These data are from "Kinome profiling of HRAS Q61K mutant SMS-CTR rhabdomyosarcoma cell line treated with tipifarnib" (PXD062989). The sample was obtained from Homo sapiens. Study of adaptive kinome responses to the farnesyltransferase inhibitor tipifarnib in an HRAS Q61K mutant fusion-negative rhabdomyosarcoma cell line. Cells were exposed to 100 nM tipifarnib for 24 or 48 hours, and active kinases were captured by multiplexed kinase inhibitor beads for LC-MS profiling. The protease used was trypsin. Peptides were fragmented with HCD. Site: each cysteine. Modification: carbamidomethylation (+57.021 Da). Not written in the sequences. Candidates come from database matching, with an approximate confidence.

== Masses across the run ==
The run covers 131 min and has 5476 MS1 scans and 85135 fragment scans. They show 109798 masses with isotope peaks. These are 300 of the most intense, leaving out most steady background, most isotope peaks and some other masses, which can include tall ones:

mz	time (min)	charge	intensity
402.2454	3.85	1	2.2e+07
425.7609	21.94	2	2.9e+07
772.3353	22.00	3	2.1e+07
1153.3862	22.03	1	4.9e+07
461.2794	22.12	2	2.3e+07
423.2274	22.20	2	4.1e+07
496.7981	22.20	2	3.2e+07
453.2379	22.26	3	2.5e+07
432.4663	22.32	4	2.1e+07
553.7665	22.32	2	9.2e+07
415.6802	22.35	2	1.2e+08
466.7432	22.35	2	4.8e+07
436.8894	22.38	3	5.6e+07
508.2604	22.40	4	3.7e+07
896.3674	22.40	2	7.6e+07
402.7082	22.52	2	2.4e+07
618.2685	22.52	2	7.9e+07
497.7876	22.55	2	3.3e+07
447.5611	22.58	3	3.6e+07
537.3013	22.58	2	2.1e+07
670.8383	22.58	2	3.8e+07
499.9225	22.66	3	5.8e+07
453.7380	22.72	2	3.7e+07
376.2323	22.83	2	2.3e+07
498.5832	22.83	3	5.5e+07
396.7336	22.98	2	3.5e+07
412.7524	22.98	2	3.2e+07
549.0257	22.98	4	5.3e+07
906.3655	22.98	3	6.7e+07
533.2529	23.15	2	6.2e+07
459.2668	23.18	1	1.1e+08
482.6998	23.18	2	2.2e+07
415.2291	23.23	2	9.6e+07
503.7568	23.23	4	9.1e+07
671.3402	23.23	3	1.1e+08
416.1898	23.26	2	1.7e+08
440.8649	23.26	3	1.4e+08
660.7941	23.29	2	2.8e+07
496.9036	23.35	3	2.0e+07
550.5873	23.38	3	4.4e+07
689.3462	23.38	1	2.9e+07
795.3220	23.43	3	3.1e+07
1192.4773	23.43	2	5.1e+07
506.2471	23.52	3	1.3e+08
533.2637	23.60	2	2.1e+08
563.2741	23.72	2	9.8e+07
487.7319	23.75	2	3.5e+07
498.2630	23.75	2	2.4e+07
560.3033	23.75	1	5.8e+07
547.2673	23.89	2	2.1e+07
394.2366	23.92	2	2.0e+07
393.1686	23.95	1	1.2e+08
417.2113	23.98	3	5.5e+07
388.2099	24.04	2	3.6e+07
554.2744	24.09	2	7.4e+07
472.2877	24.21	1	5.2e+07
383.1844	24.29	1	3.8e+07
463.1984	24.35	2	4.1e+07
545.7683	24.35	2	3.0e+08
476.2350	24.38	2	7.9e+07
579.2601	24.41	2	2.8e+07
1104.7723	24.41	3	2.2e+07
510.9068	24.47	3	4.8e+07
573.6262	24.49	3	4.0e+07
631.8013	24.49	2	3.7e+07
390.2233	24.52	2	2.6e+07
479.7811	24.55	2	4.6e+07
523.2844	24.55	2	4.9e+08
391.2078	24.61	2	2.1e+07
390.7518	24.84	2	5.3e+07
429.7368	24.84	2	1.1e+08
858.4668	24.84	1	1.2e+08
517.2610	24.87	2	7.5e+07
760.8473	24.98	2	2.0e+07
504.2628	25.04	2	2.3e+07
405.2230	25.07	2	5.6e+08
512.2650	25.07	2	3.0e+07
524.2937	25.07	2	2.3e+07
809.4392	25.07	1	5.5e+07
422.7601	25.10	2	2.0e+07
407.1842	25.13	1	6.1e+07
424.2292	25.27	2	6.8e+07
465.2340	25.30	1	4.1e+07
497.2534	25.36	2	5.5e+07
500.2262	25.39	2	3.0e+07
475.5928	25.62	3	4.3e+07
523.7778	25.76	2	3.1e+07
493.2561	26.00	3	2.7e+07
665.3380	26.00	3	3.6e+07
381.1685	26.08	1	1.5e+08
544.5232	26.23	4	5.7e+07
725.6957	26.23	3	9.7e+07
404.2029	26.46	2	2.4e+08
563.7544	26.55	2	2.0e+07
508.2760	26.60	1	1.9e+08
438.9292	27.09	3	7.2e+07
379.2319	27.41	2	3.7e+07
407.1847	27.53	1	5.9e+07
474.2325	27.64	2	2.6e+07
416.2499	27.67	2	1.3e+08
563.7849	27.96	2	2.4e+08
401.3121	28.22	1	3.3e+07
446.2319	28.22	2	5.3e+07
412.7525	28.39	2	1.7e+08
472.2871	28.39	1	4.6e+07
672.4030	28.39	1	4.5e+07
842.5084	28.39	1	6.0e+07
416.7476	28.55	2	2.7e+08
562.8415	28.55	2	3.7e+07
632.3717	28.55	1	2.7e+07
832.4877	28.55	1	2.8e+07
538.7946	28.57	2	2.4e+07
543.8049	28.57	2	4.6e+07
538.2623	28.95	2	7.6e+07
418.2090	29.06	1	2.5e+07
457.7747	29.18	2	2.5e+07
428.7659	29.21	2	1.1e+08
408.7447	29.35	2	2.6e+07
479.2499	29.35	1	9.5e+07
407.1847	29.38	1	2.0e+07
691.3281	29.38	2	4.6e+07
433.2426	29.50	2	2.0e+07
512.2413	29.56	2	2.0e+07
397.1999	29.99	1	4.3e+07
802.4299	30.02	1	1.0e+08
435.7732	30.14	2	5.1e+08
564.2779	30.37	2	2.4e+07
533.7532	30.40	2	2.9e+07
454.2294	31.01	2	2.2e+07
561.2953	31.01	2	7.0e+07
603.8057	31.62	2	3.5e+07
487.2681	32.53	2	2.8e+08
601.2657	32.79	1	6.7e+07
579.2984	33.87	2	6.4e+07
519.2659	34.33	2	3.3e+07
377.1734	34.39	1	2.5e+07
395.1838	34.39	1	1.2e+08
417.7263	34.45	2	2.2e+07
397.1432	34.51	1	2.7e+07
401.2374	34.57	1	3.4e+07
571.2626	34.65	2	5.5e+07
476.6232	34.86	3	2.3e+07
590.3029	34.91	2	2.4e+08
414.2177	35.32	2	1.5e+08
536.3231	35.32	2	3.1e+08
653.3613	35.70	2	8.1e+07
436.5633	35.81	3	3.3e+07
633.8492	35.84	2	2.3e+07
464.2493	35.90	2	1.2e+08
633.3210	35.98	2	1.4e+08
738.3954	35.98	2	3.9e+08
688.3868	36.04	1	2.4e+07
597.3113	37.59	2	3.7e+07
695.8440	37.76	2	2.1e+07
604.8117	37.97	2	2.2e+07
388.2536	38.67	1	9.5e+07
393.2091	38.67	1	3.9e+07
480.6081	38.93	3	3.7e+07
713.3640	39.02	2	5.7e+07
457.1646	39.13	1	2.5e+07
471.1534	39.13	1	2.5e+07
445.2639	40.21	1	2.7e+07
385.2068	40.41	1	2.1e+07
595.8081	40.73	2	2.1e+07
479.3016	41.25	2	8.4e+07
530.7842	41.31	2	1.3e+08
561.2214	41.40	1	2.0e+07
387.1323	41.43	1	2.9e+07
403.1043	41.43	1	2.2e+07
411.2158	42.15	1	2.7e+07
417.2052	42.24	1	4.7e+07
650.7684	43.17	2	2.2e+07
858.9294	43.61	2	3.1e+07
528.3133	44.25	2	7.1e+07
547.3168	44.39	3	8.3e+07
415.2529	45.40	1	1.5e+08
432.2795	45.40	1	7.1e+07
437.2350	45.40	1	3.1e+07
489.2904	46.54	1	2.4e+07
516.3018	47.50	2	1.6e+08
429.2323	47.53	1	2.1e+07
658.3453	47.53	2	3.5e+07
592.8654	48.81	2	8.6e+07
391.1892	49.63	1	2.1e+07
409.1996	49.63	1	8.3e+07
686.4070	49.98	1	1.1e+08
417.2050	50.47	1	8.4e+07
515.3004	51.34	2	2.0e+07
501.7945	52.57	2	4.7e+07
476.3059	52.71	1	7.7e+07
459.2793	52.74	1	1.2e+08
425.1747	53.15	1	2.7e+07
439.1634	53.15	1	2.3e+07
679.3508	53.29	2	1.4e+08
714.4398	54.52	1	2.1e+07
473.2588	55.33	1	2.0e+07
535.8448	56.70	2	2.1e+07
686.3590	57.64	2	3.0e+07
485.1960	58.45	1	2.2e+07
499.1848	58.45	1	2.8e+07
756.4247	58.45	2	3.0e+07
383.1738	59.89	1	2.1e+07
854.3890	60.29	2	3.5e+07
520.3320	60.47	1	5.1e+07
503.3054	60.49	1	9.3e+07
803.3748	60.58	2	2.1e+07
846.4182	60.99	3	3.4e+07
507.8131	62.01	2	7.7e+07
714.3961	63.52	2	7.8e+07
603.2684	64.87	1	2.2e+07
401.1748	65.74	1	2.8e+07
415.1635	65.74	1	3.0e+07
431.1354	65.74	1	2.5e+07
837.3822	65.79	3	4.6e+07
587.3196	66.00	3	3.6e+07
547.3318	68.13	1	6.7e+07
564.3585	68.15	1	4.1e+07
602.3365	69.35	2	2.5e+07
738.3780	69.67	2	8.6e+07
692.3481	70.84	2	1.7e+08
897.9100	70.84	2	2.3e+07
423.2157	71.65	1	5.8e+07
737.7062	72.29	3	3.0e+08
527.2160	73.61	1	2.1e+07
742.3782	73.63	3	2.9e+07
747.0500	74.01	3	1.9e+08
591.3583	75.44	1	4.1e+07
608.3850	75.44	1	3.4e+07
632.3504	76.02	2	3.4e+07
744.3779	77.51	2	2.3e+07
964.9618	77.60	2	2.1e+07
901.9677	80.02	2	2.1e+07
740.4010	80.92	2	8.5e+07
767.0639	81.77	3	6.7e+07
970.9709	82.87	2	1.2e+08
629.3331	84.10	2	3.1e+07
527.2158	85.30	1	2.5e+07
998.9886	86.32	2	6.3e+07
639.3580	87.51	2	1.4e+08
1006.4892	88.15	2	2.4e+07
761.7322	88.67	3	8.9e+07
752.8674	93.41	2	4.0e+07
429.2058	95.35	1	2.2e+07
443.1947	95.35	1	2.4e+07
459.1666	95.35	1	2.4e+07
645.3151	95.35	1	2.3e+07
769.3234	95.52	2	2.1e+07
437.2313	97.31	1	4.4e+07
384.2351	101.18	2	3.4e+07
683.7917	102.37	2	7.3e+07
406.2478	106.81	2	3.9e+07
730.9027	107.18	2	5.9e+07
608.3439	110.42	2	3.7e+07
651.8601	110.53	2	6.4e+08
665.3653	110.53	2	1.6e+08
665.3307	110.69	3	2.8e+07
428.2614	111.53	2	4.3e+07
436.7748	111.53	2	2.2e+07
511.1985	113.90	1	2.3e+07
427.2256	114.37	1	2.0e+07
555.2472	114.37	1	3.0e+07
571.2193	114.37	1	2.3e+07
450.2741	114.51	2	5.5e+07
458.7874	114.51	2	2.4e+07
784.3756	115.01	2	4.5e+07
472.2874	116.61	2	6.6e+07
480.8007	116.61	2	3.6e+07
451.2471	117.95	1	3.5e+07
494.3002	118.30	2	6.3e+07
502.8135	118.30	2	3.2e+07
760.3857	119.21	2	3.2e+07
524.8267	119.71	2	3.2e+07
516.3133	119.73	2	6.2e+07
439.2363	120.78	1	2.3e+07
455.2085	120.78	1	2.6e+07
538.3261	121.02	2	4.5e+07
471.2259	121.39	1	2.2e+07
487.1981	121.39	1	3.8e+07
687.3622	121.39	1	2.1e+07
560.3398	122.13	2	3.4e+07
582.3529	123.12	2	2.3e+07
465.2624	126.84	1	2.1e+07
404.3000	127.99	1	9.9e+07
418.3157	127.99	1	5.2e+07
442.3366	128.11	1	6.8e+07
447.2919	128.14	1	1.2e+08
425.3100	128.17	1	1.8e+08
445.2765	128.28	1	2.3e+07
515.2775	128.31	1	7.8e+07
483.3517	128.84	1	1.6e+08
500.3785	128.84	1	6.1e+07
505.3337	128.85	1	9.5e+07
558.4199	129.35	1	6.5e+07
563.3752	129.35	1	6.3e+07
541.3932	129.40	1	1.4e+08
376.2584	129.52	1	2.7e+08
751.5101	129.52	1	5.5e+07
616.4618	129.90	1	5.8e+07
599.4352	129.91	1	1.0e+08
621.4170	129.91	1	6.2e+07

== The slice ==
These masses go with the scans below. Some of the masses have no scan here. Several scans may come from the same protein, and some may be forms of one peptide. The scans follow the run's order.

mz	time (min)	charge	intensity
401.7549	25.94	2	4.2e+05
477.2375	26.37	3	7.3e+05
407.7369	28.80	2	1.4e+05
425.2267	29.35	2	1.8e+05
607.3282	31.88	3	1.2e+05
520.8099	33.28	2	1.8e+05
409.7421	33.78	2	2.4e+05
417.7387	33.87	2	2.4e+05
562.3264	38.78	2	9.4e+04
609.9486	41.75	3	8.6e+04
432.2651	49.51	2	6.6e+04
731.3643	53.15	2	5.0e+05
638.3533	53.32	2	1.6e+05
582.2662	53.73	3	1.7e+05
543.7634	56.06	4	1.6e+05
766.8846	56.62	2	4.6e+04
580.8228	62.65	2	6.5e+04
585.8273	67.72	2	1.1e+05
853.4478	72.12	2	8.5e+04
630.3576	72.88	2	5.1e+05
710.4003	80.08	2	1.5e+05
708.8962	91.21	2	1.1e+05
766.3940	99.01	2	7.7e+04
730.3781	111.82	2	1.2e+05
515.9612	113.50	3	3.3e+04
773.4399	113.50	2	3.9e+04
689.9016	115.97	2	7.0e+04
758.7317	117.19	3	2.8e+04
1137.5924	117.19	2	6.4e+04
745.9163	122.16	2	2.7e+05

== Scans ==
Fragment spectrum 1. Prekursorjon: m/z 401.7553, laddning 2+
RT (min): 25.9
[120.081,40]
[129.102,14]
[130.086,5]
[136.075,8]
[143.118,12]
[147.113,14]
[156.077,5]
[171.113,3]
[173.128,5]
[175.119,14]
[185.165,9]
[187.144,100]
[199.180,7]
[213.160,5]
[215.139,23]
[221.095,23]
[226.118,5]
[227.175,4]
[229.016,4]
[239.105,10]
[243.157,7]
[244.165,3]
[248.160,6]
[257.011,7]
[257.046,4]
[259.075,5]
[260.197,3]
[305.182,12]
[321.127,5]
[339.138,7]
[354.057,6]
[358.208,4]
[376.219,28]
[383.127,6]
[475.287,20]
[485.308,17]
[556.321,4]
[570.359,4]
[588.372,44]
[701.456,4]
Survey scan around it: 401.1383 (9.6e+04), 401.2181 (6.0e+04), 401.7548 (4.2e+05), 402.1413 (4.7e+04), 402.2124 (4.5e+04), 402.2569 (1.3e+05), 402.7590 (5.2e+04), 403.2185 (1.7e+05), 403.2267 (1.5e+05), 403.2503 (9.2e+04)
Top hit: TLLNITK, 40%; alternatively TLLSQLK, 25%; alternatively TILLNTK, 15%; alternatively something else, 20%
The fragments do not clearly separate these candidates.
Fragment assignments for the first candidate:
147.113: y1
248.160: y2
475.287: y4
588.372: y5
701.456: y6
215.139: b2
129.102: y1-H2O
130.086: y1-NH3
570.359: y5-H2O
187.144: a2
199.180: internal-LL-CO
227.175: internal-LL

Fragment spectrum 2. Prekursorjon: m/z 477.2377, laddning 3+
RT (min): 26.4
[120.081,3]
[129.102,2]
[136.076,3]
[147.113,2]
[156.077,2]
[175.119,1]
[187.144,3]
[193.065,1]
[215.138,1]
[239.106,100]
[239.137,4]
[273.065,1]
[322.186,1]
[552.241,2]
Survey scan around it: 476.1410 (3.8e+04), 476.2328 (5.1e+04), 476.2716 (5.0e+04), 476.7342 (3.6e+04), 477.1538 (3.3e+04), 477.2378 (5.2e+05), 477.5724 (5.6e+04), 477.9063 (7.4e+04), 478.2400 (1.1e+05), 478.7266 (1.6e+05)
Top hit: unknown

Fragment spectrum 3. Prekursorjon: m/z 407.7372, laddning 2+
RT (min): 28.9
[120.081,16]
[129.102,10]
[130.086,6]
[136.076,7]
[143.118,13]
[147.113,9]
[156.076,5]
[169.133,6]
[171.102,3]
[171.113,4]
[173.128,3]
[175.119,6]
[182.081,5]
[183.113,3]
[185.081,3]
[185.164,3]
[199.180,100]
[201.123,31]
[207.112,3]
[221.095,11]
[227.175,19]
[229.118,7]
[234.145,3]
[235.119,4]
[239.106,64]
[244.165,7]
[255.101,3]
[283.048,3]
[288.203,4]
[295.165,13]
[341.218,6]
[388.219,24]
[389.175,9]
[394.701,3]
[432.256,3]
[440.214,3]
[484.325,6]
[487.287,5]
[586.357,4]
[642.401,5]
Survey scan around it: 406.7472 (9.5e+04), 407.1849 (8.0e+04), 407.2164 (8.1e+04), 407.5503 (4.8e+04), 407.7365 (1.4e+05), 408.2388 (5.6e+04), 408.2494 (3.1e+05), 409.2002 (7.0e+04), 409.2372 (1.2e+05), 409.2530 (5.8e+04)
Top hit: DLVVPGSK, 99%
Fragment assignments:
147.113: y1
234.145: y2
388.219: y4
487.287: y5
586.357: y6
229.118: b2
129.102: y1-H2O
130.086: y1-NH3
341.218: y7-H2O++
201.123: a2

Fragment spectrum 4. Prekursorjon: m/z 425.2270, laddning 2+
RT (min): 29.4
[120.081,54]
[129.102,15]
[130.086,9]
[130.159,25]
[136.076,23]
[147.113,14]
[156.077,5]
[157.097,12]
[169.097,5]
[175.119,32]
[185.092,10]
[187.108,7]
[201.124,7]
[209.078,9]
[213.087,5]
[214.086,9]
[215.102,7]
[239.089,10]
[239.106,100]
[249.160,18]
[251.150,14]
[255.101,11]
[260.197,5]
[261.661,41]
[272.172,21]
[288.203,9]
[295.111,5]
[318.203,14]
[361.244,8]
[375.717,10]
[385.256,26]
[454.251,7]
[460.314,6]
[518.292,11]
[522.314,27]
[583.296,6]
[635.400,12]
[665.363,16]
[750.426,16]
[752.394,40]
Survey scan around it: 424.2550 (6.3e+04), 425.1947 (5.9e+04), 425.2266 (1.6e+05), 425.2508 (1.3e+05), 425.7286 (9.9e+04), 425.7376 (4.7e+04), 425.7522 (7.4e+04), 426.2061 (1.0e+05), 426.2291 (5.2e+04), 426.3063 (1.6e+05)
Top hit: PSFTELR, 98%
Fragment assignments:
175.119: y1
288.203: y2
518.292: y4
665.363: y5
752.394: y6
185.092: b2
157.097: a2
120.081: imm. F

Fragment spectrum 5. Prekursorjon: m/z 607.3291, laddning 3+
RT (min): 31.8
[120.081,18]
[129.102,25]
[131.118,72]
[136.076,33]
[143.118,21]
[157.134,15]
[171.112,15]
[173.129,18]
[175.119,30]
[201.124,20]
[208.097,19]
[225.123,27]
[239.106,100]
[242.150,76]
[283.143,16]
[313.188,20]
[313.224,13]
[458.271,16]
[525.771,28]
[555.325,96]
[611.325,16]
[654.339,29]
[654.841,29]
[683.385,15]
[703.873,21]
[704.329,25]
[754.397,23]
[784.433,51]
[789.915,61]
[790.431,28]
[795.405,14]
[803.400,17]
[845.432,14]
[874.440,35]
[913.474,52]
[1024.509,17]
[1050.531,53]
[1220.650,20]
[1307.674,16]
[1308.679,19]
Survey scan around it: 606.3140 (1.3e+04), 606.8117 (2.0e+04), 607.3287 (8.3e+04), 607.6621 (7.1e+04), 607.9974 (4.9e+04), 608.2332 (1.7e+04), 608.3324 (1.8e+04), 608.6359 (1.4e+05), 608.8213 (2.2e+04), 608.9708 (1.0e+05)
Top hit: LQATVSGLHETQPPSVR, 99%
Fragment assignments:
175.119: y1
458.271: y4
555.325: y5
683.385: y6
784.433: y7
913.474: y8
1050.531: y9
525.771: y9++
1220.650: y11
1307.674: y12
654.339: y12++
703.873: y13++
754.397: y14++
789.915: y15++
242.150: b2
313.188: b3
845.432: y16-NH3++
225.123: b2-NH3
143.118: internal-GL-CO
171.112: internal-GL
173.129: internal-TV-CO
201.124: internal-TV
654.841: y12++ M+1
1308.679: y12 M+1

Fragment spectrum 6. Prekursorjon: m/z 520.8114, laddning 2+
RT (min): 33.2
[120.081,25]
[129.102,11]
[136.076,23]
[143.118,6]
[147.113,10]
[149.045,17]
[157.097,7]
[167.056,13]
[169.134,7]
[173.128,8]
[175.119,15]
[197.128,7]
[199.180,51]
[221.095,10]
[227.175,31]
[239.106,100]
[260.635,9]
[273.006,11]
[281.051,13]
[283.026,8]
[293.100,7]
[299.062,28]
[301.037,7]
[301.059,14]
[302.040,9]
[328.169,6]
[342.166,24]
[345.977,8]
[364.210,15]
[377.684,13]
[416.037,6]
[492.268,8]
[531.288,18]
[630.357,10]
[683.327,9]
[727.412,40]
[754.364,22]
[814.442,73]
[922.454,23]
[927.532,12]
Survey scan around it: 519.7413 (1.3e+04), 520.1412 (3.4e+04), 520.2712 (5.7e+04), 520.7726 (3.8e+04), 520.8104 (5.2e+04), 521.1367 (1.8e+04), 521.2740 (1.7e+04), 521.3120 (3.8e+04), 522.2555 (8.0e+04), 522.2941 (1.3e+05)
Top hit: ILSPVQEVR, 90%
Fragment assignments:
175.119: y1
531.288: y4
630.357: y5
727.412: y6
364.210: y6++
814.442: y7
927.532: y8
227.175: b2
199.180: a2

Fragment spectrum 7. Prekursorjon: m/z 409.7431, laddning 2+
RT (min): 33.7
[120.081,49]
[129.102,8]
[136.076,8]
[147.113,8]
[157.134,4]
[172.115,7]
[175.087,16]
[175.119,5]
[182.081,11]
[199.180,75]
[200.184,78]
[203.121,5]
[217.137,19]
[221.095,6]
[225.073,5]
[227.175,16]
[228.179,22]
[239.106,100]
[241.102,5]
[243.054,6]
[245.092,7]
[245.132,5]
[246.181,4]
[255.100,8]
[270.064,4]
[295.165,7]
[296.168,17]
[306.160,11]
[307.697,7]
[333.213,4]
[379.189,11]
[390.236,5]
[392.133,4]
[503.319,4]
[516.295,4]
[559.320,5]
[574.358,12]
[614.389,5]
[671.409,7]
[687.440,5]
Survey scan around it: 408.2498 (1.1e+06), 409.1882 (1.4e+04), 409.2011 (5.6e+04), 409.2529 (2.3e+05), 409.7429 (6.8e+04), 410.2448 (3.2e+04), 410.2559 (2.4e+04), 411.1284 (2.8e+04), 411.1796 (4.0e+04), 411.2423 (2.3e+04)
Top hit: MLALGSVK, 90%
Fragment assignments:
147.113: y1
246.181: y2
333.213: y3
390.236: y4
503.319: y5
574.358: y6
687.440: y7
245.132: b2
129.102: y1-H2O
217.137: a2

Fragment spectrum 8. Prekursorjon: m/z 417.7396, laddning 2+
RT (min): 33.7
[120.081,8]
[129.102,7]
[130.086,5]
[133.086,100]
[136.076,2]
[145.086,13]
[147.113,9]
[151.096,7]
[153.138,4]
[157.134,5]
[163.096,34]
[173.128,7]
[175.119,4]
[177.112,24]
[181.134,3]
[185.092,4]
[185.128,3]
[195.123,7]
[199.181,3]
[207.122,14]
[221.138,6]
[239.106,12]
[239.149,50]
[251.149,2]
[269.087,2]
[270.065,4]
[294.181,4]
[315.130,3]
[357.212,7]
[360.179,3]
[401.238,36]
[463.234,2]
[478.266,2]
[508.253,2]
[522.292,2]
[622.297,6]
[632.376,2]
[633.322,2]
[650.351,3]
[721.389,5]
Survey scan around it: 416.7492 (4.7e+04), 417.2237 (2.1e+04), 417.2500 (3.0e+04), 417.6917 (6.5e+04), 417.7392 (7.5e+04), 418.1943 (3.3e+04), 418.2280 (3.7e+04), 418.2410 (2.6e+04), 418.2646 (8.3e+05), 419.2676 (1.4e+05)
Top hit: LAQDIFK, 80%; alternatively something else, 20%
Fragment assignments:
147.113: y1
294.181: y2
522.292: y4
650.351: y5
721.389: y6
185.128: b2
129.102: y1-H2O
130.086: y1-NH3
633.322: y5-NH3
157.134: a2
120.081: imm. F

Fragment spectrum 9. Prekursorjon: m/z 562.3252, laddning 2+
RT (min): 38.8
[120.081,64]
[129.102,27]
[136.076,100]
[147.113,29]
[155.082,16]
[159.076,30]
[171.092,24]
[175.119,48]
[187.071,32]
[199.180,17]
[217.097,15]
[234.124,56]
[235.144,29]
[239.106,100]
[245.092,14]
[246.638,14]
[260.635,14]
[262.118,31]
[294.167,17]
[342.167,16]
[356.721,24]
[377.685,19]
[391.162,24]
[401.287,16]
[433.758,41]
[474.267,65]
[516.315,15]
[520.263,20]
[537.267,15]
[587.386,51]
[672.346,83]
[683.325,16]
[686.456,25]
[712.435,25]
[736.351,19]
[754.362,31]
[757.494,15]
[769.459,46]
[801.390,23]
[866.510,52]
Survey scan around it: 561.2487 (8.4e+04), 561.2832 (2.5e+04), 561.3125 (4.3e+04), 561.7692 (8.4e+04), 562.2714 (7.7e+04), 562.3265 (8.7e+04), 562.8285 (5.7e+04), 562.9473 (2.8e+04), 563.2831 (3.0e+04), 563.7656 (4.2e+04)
Top hit: SGLPGPVAQGLK, 85%; alternatively something else, 15%
Fragment assignments:
147.113: y1
516.315: y5
712.435: y7
356.721: y7++
769.459: y8
866.510: y9
433.758: y9++
129.102: y1-H2O

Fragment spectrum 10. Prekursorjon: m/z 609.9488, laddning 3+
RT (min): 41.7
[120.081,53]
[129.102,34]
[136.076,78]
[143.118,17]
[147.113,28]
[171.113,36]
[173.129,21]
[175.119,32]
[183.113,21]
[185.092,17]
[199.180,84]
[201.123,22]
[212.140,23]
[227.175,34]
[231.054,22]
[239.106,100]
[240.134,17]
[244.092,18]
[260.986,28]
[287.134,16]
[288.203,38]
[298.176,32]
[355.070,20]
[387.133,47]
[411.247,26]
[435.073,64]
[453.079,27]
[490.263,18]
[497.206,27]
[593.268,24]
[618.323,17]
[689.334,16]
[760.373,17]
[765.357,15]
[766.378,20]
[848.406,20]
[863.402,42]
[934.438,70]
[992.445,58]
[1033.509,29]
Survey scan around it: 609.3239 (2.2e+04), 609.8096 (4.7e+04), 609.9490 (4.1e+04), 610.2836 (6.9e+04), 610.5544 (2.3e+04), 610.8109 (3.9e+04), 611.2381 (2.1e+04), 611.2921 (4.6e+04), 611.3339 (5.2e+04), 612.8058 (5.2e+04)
Top hit: IGEGAYGM(ox)VSSAYDHVR, 90%
Fragment assignments:
175.119: y1
411.247: y3
689.334: y5
760.373: y6
934.438: y8
1033.509: y9
171.113: b2
143.118: a2
244.092: internal-GEG
136.076: imm. Y

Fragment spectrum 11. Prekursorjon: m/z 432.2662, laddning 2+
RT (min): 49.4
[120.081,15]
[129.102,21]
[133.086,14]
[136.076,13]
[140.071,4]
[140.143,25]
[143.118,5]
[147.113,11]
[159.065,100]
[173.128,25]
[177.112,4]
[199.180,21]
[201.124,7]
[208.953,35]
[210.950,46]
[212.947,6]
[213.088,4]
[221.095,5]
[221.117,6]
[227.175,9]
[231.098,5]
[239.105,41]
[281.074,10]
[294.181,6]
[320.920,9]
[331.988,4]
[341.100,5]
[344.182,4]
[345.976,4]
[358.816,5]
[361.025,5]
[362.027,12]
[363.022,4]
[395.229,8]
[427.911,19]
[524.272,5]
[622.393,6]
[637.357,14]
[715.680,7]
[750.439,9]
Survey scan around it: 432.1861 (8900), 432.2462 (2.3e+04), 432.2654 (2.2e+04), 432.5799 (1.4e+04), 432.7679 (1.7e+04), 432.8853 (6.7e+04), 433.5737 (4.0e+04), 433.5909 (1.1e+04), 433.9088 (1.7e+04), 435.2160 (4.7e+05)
Top hit: ILLETFK, 95%
Fragment assignments:
147.113: y1
294.181: y2
395.229: y3
524.272: y4
637.357: y5
750.439: y6
227.175: b2
129.102: y1-H2O
199.180: a2
120.081: imm. F

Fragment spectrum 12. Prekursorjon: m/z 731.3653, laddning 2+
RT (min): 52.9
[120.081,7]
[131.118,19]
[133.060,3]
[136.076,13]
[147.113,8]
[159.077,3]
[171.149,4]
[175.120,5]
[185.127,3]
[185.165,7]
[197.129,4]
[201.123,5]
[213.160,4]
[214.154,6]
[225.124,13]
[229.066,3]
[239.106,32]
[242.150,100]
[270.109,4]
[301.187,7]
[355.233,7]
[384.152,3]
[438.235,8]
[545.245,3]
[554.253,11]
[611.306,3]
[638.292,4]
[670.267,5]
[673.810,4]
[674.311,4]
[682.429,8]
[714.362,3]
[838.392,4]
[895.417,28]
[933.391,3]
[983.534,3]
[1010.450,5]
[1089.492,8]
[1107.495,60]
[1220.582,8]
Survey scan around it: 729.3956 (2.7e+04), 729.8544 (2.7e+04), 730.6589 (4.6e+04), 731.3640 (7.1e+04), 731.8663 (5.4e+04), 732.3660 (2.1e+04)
Top hit: LQIPDGPTSDSGFK, 99%
Fragment assignments:
147.113: y1
438.235: y4
838.392: y8
895.417: y9
1010.450: y10
1107.495: y11
554.253: y11++
1220.582: y12
242.150: b2
355.233: b3
1089.492: y11-H2O
545.245: y11-H2O++
225.124: b2-NH3
214.154: a2
270.109: internal-PDG
120.081: imm. F

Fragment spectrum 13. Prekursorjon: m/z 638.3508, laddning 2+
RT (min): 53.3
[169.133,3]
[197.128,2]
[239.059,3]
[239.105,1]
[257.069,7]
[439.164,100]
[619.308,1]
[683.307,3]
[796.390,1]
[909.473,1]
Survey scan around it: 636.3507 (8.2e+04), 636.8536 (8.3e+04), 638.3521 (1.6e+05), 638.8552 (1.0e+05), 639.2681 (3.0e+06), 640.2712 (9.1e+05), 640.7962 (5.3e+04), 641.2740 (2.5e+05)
Top hit: VAPVILPEM(ox)YK, 80%; alternatively something else, 20%
Fragment assignments:
683.307: y5
796.390: y6
909.473: y7
619.308: y5-CH4SO

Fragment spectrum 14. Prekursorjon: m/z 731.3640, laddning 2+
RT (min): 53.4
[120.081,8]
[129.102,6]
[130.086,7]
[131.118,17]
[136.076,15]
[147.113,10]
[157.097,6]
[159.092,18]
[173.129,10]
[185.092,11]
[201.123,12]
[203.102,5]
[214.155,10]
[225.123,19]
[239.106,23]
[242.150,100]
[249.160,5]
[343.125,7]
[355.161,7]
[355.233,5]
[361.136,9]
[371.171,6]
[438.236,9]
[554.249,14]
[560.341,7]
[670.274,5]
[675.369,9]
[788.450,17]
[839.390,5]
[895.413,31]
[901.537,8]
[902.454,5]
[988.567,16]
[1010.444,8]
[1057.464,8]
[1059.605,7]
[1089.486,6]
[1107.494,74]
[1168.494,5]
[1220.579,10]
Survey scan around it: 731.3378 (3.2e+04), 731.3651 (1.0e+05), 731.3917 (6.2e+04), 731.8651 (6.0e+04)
Same precursor as scan 12. Recurring here: scan 12's b3, y1, y4, y9, y10, y11, y11++ and y12.
Top hit: LQIPDGPTSDSGFK, 99%
Fragment assignments:
147.113: y1
438.236: y4
371.171: y7++
895.413: y9
1010.444: y10
1107.494: y11
554.249: y11++
1220.579: y12
242.150: b2
355.233: b3
129.102: y1-H2O
130.086: y1-NH3
1089.486: y11-H2O
225.123: b2-NH3
214.155: a2
120.081: imm. F

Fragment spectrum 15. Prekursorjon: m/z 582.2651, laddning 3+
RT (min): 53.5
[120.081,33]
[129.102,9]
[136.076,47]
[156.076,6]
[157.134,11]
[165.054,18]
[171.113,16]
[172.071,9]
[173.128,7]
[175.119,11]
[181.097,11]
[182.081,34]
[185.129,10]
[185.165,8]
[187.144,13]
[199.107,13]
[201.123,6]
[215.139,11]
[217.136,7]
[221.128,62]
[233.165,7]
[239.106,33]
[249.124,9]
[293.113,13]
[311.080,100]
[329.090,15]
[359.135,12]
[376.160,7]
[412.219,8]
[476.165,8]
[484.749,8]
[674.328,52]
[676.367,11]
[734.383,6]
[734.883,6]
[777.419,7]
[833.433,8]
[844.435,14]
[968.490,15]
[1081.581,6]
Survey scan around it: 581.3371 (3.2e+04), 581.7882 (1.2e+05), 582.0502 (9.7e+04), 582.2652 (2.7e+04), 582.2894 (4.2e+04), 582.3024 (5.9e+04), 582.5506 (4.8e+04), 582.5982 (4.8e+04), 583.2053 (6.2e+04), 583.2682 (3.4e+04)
Top hit: IADPEHDHTGFLTEY, 60%; alternatively something else, 40%
Fragment assignments:
182.081: y1
185.129: b2
293.113: y2-H2O
157.134: a2
120.081: imm. F
136.076: imm. Y

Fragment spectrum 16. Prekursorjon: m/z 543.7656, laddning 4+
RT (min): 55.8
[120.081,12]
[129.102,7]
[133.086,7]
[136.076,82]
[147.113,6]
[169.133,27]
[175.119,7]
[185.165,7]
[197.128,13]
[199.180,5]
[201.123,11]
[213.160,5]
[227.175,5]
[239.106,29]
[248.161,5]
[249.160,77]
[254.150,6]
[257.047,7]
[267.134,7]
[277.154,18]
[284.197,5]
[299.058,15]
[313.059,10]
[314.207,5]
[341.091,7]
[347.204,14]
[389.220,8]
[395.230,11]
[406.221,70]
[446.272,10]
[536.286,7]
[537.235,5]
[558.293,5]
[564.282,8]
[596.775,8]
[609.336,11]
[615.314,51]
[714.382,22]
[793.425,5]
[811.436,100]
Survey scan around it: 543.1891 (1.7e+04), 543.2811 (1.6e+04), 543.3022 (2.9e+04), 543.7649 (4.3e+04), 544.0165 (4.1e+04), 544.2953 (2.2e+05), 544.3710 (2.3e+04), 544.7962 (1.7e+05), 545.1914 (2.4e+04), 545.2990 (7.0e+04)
Top hit: IADPEHDHTGFLTEYVATR, 90%
Fragment assignments:
175.119: y1
347.204: y3
446.272: y4
609.336: y5
537.235: b10++
120.081: imm. F
136.076: imm. Y
Probable co-eluting peptide: IYPVGYFTK (2+), giving y1 147.113, y2 248.161, b2 277.154, y3 395.230, y4 558.293, y5 615.314, y6 714.382, y7 811.436

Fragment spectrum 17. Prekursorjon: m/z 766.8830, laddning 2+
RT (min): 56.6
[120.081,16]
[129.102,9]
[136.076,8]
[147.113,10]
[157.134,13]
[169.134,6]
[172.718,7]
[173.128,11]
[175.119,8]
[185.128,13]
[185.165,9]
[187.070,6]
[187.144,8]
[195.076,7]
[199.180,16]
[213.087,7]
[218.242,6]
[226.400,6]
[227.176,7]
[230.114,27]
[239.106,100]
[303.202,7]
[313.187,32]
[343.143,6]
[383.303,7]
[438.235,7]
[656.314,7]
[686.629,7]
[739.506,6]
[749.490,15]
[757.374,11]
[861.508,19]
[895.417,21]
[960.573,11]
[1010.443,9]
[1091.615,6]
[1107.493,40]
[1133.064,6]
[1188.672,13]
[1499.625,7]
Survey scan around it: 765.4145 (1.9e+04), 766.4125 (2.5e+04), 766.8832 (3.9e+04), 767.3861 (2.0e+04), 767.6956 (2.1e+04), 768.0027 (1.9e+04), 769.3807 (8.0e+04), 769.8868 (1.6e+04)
Compared with scan 12, the neutral mass is about 71.04 Da heavier. Recurring here: scan 12's y1, y4, y9, y10 and y11. Moved by the same mass: that scan's b2 to 313.187 (b3 here).
Top hit: ALQIPDGPTSDSGFK, 99%
Fragment assignments:
147.113: y1
438.235: y4
895.417: y9
1010.443: y10
1107.493: y11
185.128: b2
313.187: b3
129.102: y1-H2O
157.134: a2
120.081: imm. F

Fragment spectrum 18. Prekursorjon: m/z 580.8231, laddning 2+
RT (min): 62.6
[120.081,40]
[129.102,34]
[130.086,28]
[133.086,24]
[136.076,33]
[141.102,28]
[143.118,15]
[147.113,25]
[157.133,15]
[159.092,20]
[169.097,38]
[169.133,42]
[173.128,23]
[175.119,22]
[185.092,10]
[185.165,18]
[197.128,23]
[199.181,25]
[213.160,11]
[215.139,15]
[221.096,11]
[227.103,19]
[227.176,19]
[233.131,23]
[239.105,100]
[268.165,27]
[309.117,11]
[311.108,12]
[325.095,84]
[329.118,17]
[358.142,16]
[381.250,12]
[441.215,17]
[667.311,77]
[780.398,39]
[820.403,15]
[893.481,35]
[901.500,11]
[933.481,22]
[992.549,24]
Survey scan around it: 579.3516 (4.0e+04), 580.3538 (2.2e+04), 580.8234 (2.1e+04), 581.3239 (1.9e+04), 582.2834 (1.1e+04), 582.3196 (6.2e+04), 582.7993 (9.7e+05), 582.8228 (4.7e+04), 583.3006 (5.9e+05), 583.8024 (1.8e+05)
Top hit: APVILPEMYK, 99%
Fragment assignments:
147.113: y1
441.215: y3
667.311: y5
780.398: y6
893.481: y7
992.549: y8
169.097: b2
268.165: b3
381.250: b4
129.102: y1-H2O
130.086: y1-NH3
141.102: a2
358.142: internal-PEM
136.076: imm. Y

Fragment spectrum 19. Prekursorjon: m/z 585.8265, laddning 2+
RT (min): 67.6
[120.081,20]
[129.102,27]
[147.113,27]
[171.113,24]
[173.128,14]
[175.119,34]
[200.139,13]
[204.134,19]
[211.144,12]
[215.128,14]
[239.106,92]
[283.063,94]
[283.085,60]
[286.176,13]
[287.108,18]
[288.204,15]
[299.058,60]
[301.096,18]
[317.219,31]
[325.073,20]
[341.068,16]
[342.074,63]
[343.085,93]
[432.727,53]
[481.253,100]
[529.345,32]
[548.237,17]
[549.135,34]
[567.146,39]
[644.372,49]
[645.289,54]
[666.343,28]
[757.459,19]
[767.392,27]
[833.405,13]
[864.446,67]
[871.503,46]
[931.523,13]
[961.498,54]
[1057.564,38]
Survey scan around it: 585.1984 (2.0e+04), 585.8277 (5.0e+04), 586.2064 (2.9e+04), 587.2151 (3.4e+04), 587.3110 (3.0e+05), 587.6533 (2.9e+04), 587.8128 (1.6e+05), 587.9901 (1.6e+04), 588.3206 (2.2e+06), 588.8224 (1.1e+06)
Top hit: LGENLDQILR, 99%
Fragment assignments:
175.119: y1
288.204: y2
529.345: y4
644.372: y5
757.459: y6
871.503: y7
1057.564: y9
171.113: b2

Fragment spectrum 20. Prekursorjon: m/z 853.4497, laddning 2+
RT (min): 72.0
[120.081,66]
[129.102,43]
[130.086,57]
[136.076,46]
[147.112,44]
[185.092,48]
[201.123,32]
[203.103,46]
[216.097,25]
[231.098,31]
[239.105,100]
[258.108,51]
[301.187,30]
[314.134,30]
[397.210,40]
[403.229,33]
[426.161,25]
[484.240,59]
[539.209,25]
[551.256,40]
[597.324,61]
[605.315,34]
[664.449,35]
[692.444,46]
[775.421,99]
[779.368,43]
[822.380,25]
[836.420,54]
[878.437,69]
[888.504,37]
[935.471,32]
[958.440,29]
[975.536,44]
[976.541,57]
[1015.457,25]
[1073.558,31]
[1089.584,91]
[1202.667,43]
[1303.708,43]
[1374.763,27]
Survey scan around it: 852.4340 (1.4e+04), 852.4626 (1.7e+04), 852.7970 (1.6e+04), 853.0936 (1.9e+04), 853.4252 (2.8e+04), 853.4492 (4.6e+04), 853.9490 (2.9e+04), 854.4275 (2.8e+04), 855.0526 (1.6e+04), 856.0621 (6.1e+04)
Top hit: TTEATLNSLGISEELK, 99%
Fragment assignments:
147.112: y1
605.315: y5
775.421: y7
888.504: y8
975.536: y9
1089.584: y10
1202.667: y11
1303.708: y12
1374.763: y13
203.103: b2
129.102: y1-H2O
130.086: y1-NH3
185.092: b2-H2O
314.134: b3-H2O

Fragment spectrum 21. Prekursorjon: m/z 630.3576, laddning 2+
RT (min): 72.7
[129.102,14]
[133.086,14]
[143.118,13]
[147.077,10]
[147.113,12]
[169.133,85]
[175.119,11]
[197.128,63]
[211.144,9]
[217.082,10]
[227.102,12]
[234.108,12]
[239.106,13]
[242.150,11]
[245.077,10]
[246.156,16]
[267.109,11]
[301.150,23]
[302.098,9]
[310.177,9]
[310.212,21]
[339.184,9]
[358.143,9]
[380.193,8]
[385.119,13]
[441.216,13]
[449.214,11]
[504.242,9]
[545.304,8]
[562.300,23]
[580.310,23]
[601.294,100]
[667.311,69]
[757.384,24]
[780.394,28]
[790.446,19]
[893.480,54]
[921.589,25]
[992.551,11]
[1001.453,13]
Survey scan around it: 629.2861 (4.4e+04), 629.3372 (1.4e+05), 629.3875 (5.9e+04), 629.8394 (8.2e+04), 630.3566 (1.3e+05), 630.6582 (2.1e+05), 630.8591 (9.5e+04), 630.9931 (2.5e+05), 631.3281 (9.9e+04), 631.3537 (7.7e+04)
Against scan 18, the neutral mass is about 99.07 Da heavier. Shared peaks include that scan's y1, y3, y5, y6, y7 and y8.
Top hit: VAPVILPEMYK, 99%
Fragment assignments:
147.113: y1
310.177: y2
441.216: y3
667.311: y5
780.394: y6
893.480: y7
992.551: y8
545.304: y9++
129.102: y1-H2O
143.118: a2
310.212: internal-PVI
358.143: internal-PEM

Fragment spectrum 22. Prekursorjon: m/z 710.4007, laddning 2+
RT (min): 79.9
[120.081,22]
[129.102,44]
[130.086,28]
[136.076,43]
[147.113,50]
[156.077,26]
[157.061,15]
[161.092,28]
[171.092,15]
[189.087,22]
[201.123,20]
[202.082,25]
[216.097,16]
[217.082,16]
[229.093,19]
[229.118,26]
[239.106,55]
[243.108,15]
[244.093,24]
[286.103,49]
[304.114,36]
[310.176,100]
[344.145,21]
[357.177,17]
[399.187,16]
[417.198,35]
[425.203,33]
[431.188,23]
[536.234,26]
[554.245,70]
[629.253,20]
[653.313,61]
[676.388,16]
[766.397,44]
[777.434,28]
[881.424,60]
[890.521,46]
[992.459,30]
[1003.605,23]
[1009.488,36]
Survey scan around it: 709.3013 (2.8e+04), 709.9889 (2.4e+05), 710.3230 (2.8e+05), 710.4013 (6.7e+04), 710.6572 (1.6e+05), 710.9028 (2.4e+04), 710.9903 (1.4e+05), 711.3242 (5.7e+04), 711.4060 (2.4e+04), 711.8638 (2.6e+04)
Top hit: SSELIITDSITLK, 99%
Fragment assignments:
147.113: y1
676.388: y6
777.434: y7
890.521: y8
1003.605: y9
304.114: b3
417.198: b4
129.102: y1-H2O
130.086: y1-NH3
157.061: b2-H2O
286.103: b3-H2O
399.187: b4-H2O
Probable co-eluting peptide: TSQNSELNNMQDLVEDYK (3+), giving b2 189.087, y2 310.176, y3 425.203, b4 431.188, y4 554.245, y5 653.313, y6 766.397, y7 881.424, y8 1009.488

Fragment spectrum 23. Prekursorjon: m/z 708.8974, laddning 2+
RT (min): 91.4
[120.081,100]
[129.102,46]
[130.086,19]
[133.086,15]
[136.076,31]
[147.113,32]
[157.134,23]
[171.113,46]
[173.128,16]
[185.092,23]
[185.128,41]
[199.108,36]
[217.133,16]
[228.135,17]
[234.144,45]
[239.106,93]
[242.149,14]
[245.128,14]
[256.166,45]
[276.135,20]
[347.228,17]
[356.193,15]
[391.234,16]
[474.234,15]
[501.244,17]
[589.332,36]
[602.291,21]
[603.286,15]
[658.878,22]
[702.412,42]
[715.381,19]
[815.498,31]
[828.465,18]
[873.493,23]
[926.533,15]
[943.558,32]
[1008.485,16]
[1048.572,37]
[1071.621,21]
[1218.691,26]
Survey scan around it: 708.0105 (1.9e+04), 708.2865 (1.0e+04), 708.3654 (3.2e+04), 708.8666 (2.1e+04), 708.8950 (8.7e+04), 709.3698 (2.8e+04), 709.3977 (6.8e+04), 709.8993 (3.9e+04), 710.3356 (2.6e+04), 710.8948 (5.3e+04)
Top hit: TPFQQIINQISK, 99%
Fragment assignments:
147.113: y1
234.144: y2
347.228: y3
589.332: y5
702.412: y6
815.498: y7
943.558: y8
1071.621: y9
1218.691: y10
199.108: b2
474.234: b4
602.291: b5
715.381: b6
828.465: b7
129.102: y1-H2O
130.086: y1-NH3
926.533: y8-NH3
171.113: a2
217.133: internal-PF-CO
228.135: internal-IN
242.149: internal-QI
245.128: internal-PF
276.135: internal-FQ
356.193: internal-INQ
501.244: internal-PFQQ
120.081: imm. F

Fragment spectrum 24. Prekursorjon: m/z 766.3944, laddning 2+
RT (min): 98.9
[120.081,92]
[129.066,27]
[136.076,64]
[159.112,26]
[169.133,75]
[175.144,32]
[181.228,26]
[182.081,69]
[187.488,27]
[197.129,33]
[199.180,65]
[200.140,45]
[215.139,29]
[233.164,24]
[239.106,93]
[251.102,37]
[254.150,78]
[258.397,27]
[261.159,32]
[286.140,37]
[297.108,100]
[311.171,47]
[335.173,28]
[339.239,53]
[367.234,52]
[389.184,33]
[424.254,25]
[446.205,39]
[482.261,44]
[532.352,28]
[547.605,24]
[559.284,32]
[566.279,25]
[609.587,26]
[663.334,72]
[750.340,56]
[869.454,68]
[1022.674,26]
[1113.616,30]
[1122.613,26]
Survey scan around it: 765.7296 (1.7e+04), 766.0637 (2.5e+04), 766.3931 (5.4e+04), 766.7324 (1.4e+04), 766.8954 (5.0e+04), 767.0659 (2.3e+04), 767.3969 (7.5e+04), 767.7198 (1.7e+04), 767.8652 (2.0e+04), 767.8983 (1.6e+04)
Top hit: IGPYQPNVPVGIDY, 90%
Fragment assignments:
182.081: y1
297.108: y2
566.279: y5
663.334: y6
559.284: b5
869.454: b8
1122.613: b11
254.150: internal-PVG
286.140: internal-GID
311.171: internal-PNV
367.234: internal-PVGI
389.184: internal-PYQ
446.205: internal-GPYQ
482.261: internal-PVGID
136.076: imm. Y

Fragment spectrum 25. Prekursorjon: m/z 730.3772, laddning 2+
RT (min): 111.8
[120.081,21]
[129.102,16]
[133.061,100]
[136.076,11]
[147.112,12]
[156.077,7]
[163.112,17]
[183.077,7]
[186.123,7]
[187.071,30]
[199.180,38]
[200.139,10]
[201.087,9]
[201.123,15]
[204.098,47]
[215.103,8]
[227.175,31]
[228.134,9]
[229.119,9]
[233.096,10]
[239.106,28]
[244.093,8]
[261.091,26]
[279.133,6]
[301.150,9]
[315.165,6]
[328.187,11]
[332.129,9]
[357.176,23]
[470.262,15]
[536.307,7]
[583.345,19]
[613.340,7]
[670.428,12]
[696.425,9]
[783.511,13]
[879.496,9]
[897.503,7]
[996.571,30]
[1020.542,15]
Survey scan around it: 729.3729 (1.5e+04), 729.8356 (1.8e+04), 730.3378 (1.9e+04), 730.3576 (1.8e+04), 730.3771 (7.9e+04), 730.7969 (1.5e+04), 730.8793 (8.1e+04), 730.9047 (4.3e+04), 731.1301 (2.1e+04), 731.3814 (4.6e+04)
Top hit: LIINELSNVMEAN, 99%
Fragment assignments:
133.061: y1
204.098: y2
227.175: b2
583.345: b5
696.425: b6
897.503: b8
996.571: b9
187.071: y2-NH3
879.496: b8-H2O
199.180: a2
183.077: internal-EA-H2O
200.139: internal-IN-CO
201.087: internal-EA
201.123: internal-LS
228.134: internal-IN
233.096: internal-ME-CO
244.093: internal-NE
261.091: internal-ME
301.150: internal-SNV
315.165: internal-LSN
332.129: internal-MEA
357.176: internal-INE
470.262: internal-IINE

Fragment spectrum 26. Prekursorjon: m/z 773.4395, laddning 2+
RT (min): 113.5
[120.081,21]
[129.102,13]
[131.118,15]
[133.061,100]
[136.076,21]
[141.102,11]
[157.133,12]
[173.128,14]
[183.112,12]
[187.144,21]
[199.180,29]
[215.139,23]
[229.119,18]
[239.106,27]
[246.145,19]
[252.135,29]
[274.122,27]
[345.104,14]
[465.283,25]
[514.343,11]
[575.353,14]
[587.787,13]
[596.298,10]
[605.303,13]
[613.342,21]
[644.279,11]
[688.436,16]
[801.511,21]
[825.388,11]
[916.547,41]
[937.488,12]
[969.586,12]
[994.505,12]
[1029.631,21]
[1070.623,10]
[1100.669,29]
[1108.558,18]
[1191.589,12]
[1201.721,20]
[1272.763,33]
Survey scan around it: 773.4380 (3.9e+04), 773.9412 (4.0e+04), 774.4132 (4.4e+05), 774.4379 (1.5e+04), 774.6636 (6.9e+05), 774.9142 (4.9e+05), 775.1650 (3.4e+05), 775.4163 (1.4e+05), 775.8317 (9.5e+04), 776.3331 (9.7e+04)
Top hit: LCATAIDILTTVVR, 99%
Fragment assignments:
575.353: y5
688.436: y6
916.547: y8
1029.631: y9
1100.669: y10
1201.721: y11
1272.763: y12
274.122: b2

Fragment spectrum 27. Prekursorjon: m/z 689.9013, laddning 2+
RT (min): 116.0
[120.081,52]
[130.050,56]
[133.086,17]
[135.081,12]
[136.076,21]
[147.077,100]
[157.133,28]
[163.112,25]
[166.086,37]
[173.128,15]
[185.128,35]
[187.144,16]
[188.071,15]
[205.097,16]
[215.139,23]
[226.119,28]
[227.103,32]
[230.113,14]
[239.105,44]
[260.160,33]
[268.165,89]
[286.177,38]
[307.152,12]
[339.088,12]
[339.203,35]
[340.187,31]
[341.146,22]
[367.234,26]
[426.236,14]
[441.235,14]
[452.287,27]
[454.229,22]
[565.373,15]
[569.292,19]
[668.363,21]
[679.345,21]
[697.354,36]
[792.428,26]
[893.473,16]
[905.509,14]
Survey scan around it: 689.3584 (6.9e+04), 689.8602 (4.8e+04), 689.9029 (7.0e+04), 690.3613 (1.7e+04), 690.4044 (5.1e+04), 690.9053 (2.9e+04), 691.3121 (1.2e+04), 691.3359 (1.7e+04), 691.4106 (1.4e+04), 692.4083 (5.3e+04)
Top hit: ITPENLPQILLQ, 99%
Fragment assignments:
147.077: y1
260.160: y2
215.139: b2
441.235: b4
668.363: b6
893.473: b8
130.050: y1-NH3
187.144: a2
339.203: internal-LPQ
341.146: internal-PEN
452.287: internal-LPQI
454.229: internal-PENL
565.373: internal-PQILL
679.345: internal-PENLPQ

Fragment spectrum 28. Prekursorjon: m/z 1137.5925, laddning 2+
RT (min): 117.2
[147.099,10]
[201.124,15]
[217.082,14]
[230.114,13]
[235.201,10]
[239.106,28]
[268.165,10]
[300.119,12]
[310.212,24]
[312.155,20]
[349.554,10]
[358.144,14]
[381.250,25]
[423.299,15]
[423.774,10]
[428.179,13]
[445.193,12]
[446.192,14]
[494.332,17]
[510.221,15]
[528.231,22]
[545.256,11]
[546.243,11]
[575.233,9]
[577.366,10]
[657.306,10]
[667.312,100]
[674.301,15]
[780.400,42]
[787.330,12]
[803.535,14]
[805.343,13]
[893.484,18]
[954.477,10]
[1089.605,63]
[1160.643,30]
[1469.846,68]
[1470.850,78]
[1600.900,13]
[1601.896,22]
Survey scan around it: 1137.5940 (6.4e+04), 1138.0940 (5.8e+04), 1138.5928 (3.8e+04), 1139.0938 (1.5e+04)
Against scan 21, this peptide measures about 1014.47 Da heavier. Recurring here: that scan's y5, y6 and y7.
Top hit: EVTDTQMPLVAPVILPEMYK, 90%
Fragment assignments:
667.312: y5
780.400: y6
893.484: y7
1089.605: y9
1160.643: y10
1469.846: y13
1600.900: y14
445.193: b4
546.243: b5
674.301: b6
805.343: b7
312.155: b3-H2O
528.231: b5-H2O
787.330: b7-H2O
201.124: a2
217.082: internal-TD
230.114: internal-TQ
268.165: internal-VAP
310.212: internal-PLV
358.144: internal-PEM
381.250: internal-PLVA
423.299: internal-PVIL
446.192: internal-TDTQ
1470.850: y13 M+1
1601.896: y14 M+1

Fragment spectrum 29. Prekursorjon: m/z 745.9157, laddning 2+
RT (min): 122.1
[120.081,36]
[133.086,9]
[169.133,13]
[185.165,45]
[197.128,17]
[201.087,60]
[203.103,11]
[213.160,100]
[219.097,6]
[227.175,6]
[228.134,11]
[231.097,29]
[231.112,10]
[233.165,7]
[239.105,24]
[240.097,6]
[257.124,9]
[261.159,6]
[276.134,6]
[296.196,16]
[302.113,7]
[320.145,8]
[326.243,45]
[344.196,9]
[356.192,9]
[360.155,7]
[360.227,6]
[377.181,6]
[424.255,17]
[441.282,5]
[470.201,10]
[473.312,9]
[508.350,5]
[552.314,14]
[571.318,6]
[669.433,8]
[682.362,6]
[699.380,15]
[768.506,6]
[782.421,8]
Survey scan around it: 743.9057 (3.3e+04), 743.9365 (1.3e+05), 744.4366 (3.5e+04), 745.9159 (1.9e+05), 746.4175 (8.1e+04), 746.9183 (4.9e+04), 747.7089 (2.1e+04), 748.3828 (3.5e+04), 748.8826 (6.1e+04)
Top hit: VLIFPVVQQFTEA, 99%
Fragment assignments:
219.097: y2
320.145: y3
213.160: b2
326.243: b3
473.312: b4
669.433: b6
768.506: b7
201.087: y2-H2O
185.165: a2
169.133: internal-PV-CO
197.128: internal-PV
203.103: internal-TE-CO
227.175: internal-LI
228.134: internal-VQ
231.097: internal-TE
233.165: internal-IF-CO
257.124: internal-QQ
261.159: internal-IF
276.134: internal-QF
296.196: internal-PVV
344.196: internal-FPV
356.192: internal-VQQ
377.181: internal-QFT
424.255: internal-PVVQ
552.314: internal-PVVQQ
699.380: internal-PVVQQF
120.081: imm. F

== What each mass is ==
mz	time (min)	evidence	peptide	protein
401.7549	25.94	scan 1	TLLNITK (only a guess)	-
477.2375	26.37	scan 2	no label	-
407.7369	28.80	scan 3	DLVVPGSK	TTK
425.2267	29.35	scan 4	PSFTELR	AXL
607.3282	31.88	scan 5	LQATVSGLHETQPPSVR	IPO9
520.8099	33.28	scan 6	ILSPVQEVR	IPO9
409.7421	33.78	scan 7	MLALGSVK	IPO9
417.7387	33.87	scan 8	LAQDIFK (uncertain)	IPO9, if the peptide is right
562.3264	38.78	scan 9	SGLPGPVAQGLK	IPO9
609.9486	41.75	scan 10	IGEGAYGM(ox)VSSAYDHVR	MAPK3
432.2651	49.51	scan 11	ILLETFK	FANCI
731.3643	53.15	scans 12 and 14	LQIPDGPTSDSGFK	IPO9
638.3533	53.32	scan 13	VAPVILPEM(ox)YK (uncertain)	IPO9, if the peptide is right
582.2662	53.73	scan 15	IADPEHDHTGFLTEY (uncertain)	MAPK3, if the peptide is right
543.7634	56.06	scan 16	IADPEHDHTGFLTEYVATR	MAPK3
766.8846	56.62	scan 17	ALQIPDGPTSDSGFK	IPO9
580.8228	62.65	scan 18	APVILPEMYK	IPO9
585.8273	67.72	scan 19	LGENLDQILR	IPO9
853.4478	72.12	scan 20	TTEATLNSLGISEELK	AXL
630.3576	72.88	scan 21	VAPVILPEMYK	IPO9
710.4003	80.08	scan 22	SSELIITDSITLK	TTK
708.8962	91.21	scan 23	TPFQQIINQISK	TTK
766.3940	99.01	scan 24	IGPYQPNVPVGIDY	MATR3
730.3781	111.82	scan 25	LIINELSNVMEAN	IPO9
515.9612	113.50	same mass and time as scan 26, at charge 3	LCATAIDILTTVVR	IPO9
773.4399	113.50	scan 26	LCATAIDILTTVVR	IPO9
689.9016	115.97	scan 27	ITPENLPQILLQ	MATR3
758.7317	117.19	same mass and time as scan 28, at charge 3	EVTDTQMPLVAPVILPEMYK	IPO9
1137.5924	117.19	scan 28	EVTDTQMPLVAPVILPEMYK	IPO9
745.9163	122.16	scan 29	VLIFPVVQQFTEA	IPO9

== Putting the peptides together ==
- Scans 3, 22 and 23: 3 peptides of Dual specificity protein kinase TTK (TTK, P33981). These scans cover residues 308-315, 345-357 and 732-743 of its 857 residues.
- Scans 4 and 20: 2 peptides of Tyrosine-protein kinase receptor UFO (AXL, P30530). These scans cover residues 508-523 and 794-800 of its 894 residues.
- Scans 5, 6, 7, 9, 12, 14, 17, 18, 19, 21, 25, 26, 28 and 29: 13 peptides of Importin-9 (IPO9, Q96P70). These scans cover residues 11-22, 32-40, 176-195, 235-247, 251-265, 451-458, 518-534, 666-679, 778-787 and 920-932 of its 1041 residues. Scans 8 and 13 may belong here too.
- Scans 10 and 16: 2 peptides of Mitogen-activated protein kinase 3 (MAPK3, P27361). These scans cover residues 48-64 and 190-208 of its 379 residues. Scan 15 may belong here too.
- Scans 24 and 27: 2 peptides of Matrin-3 (MATR3, P43243). These scans cover residues 133-144 and 781-794 of its 847 residues.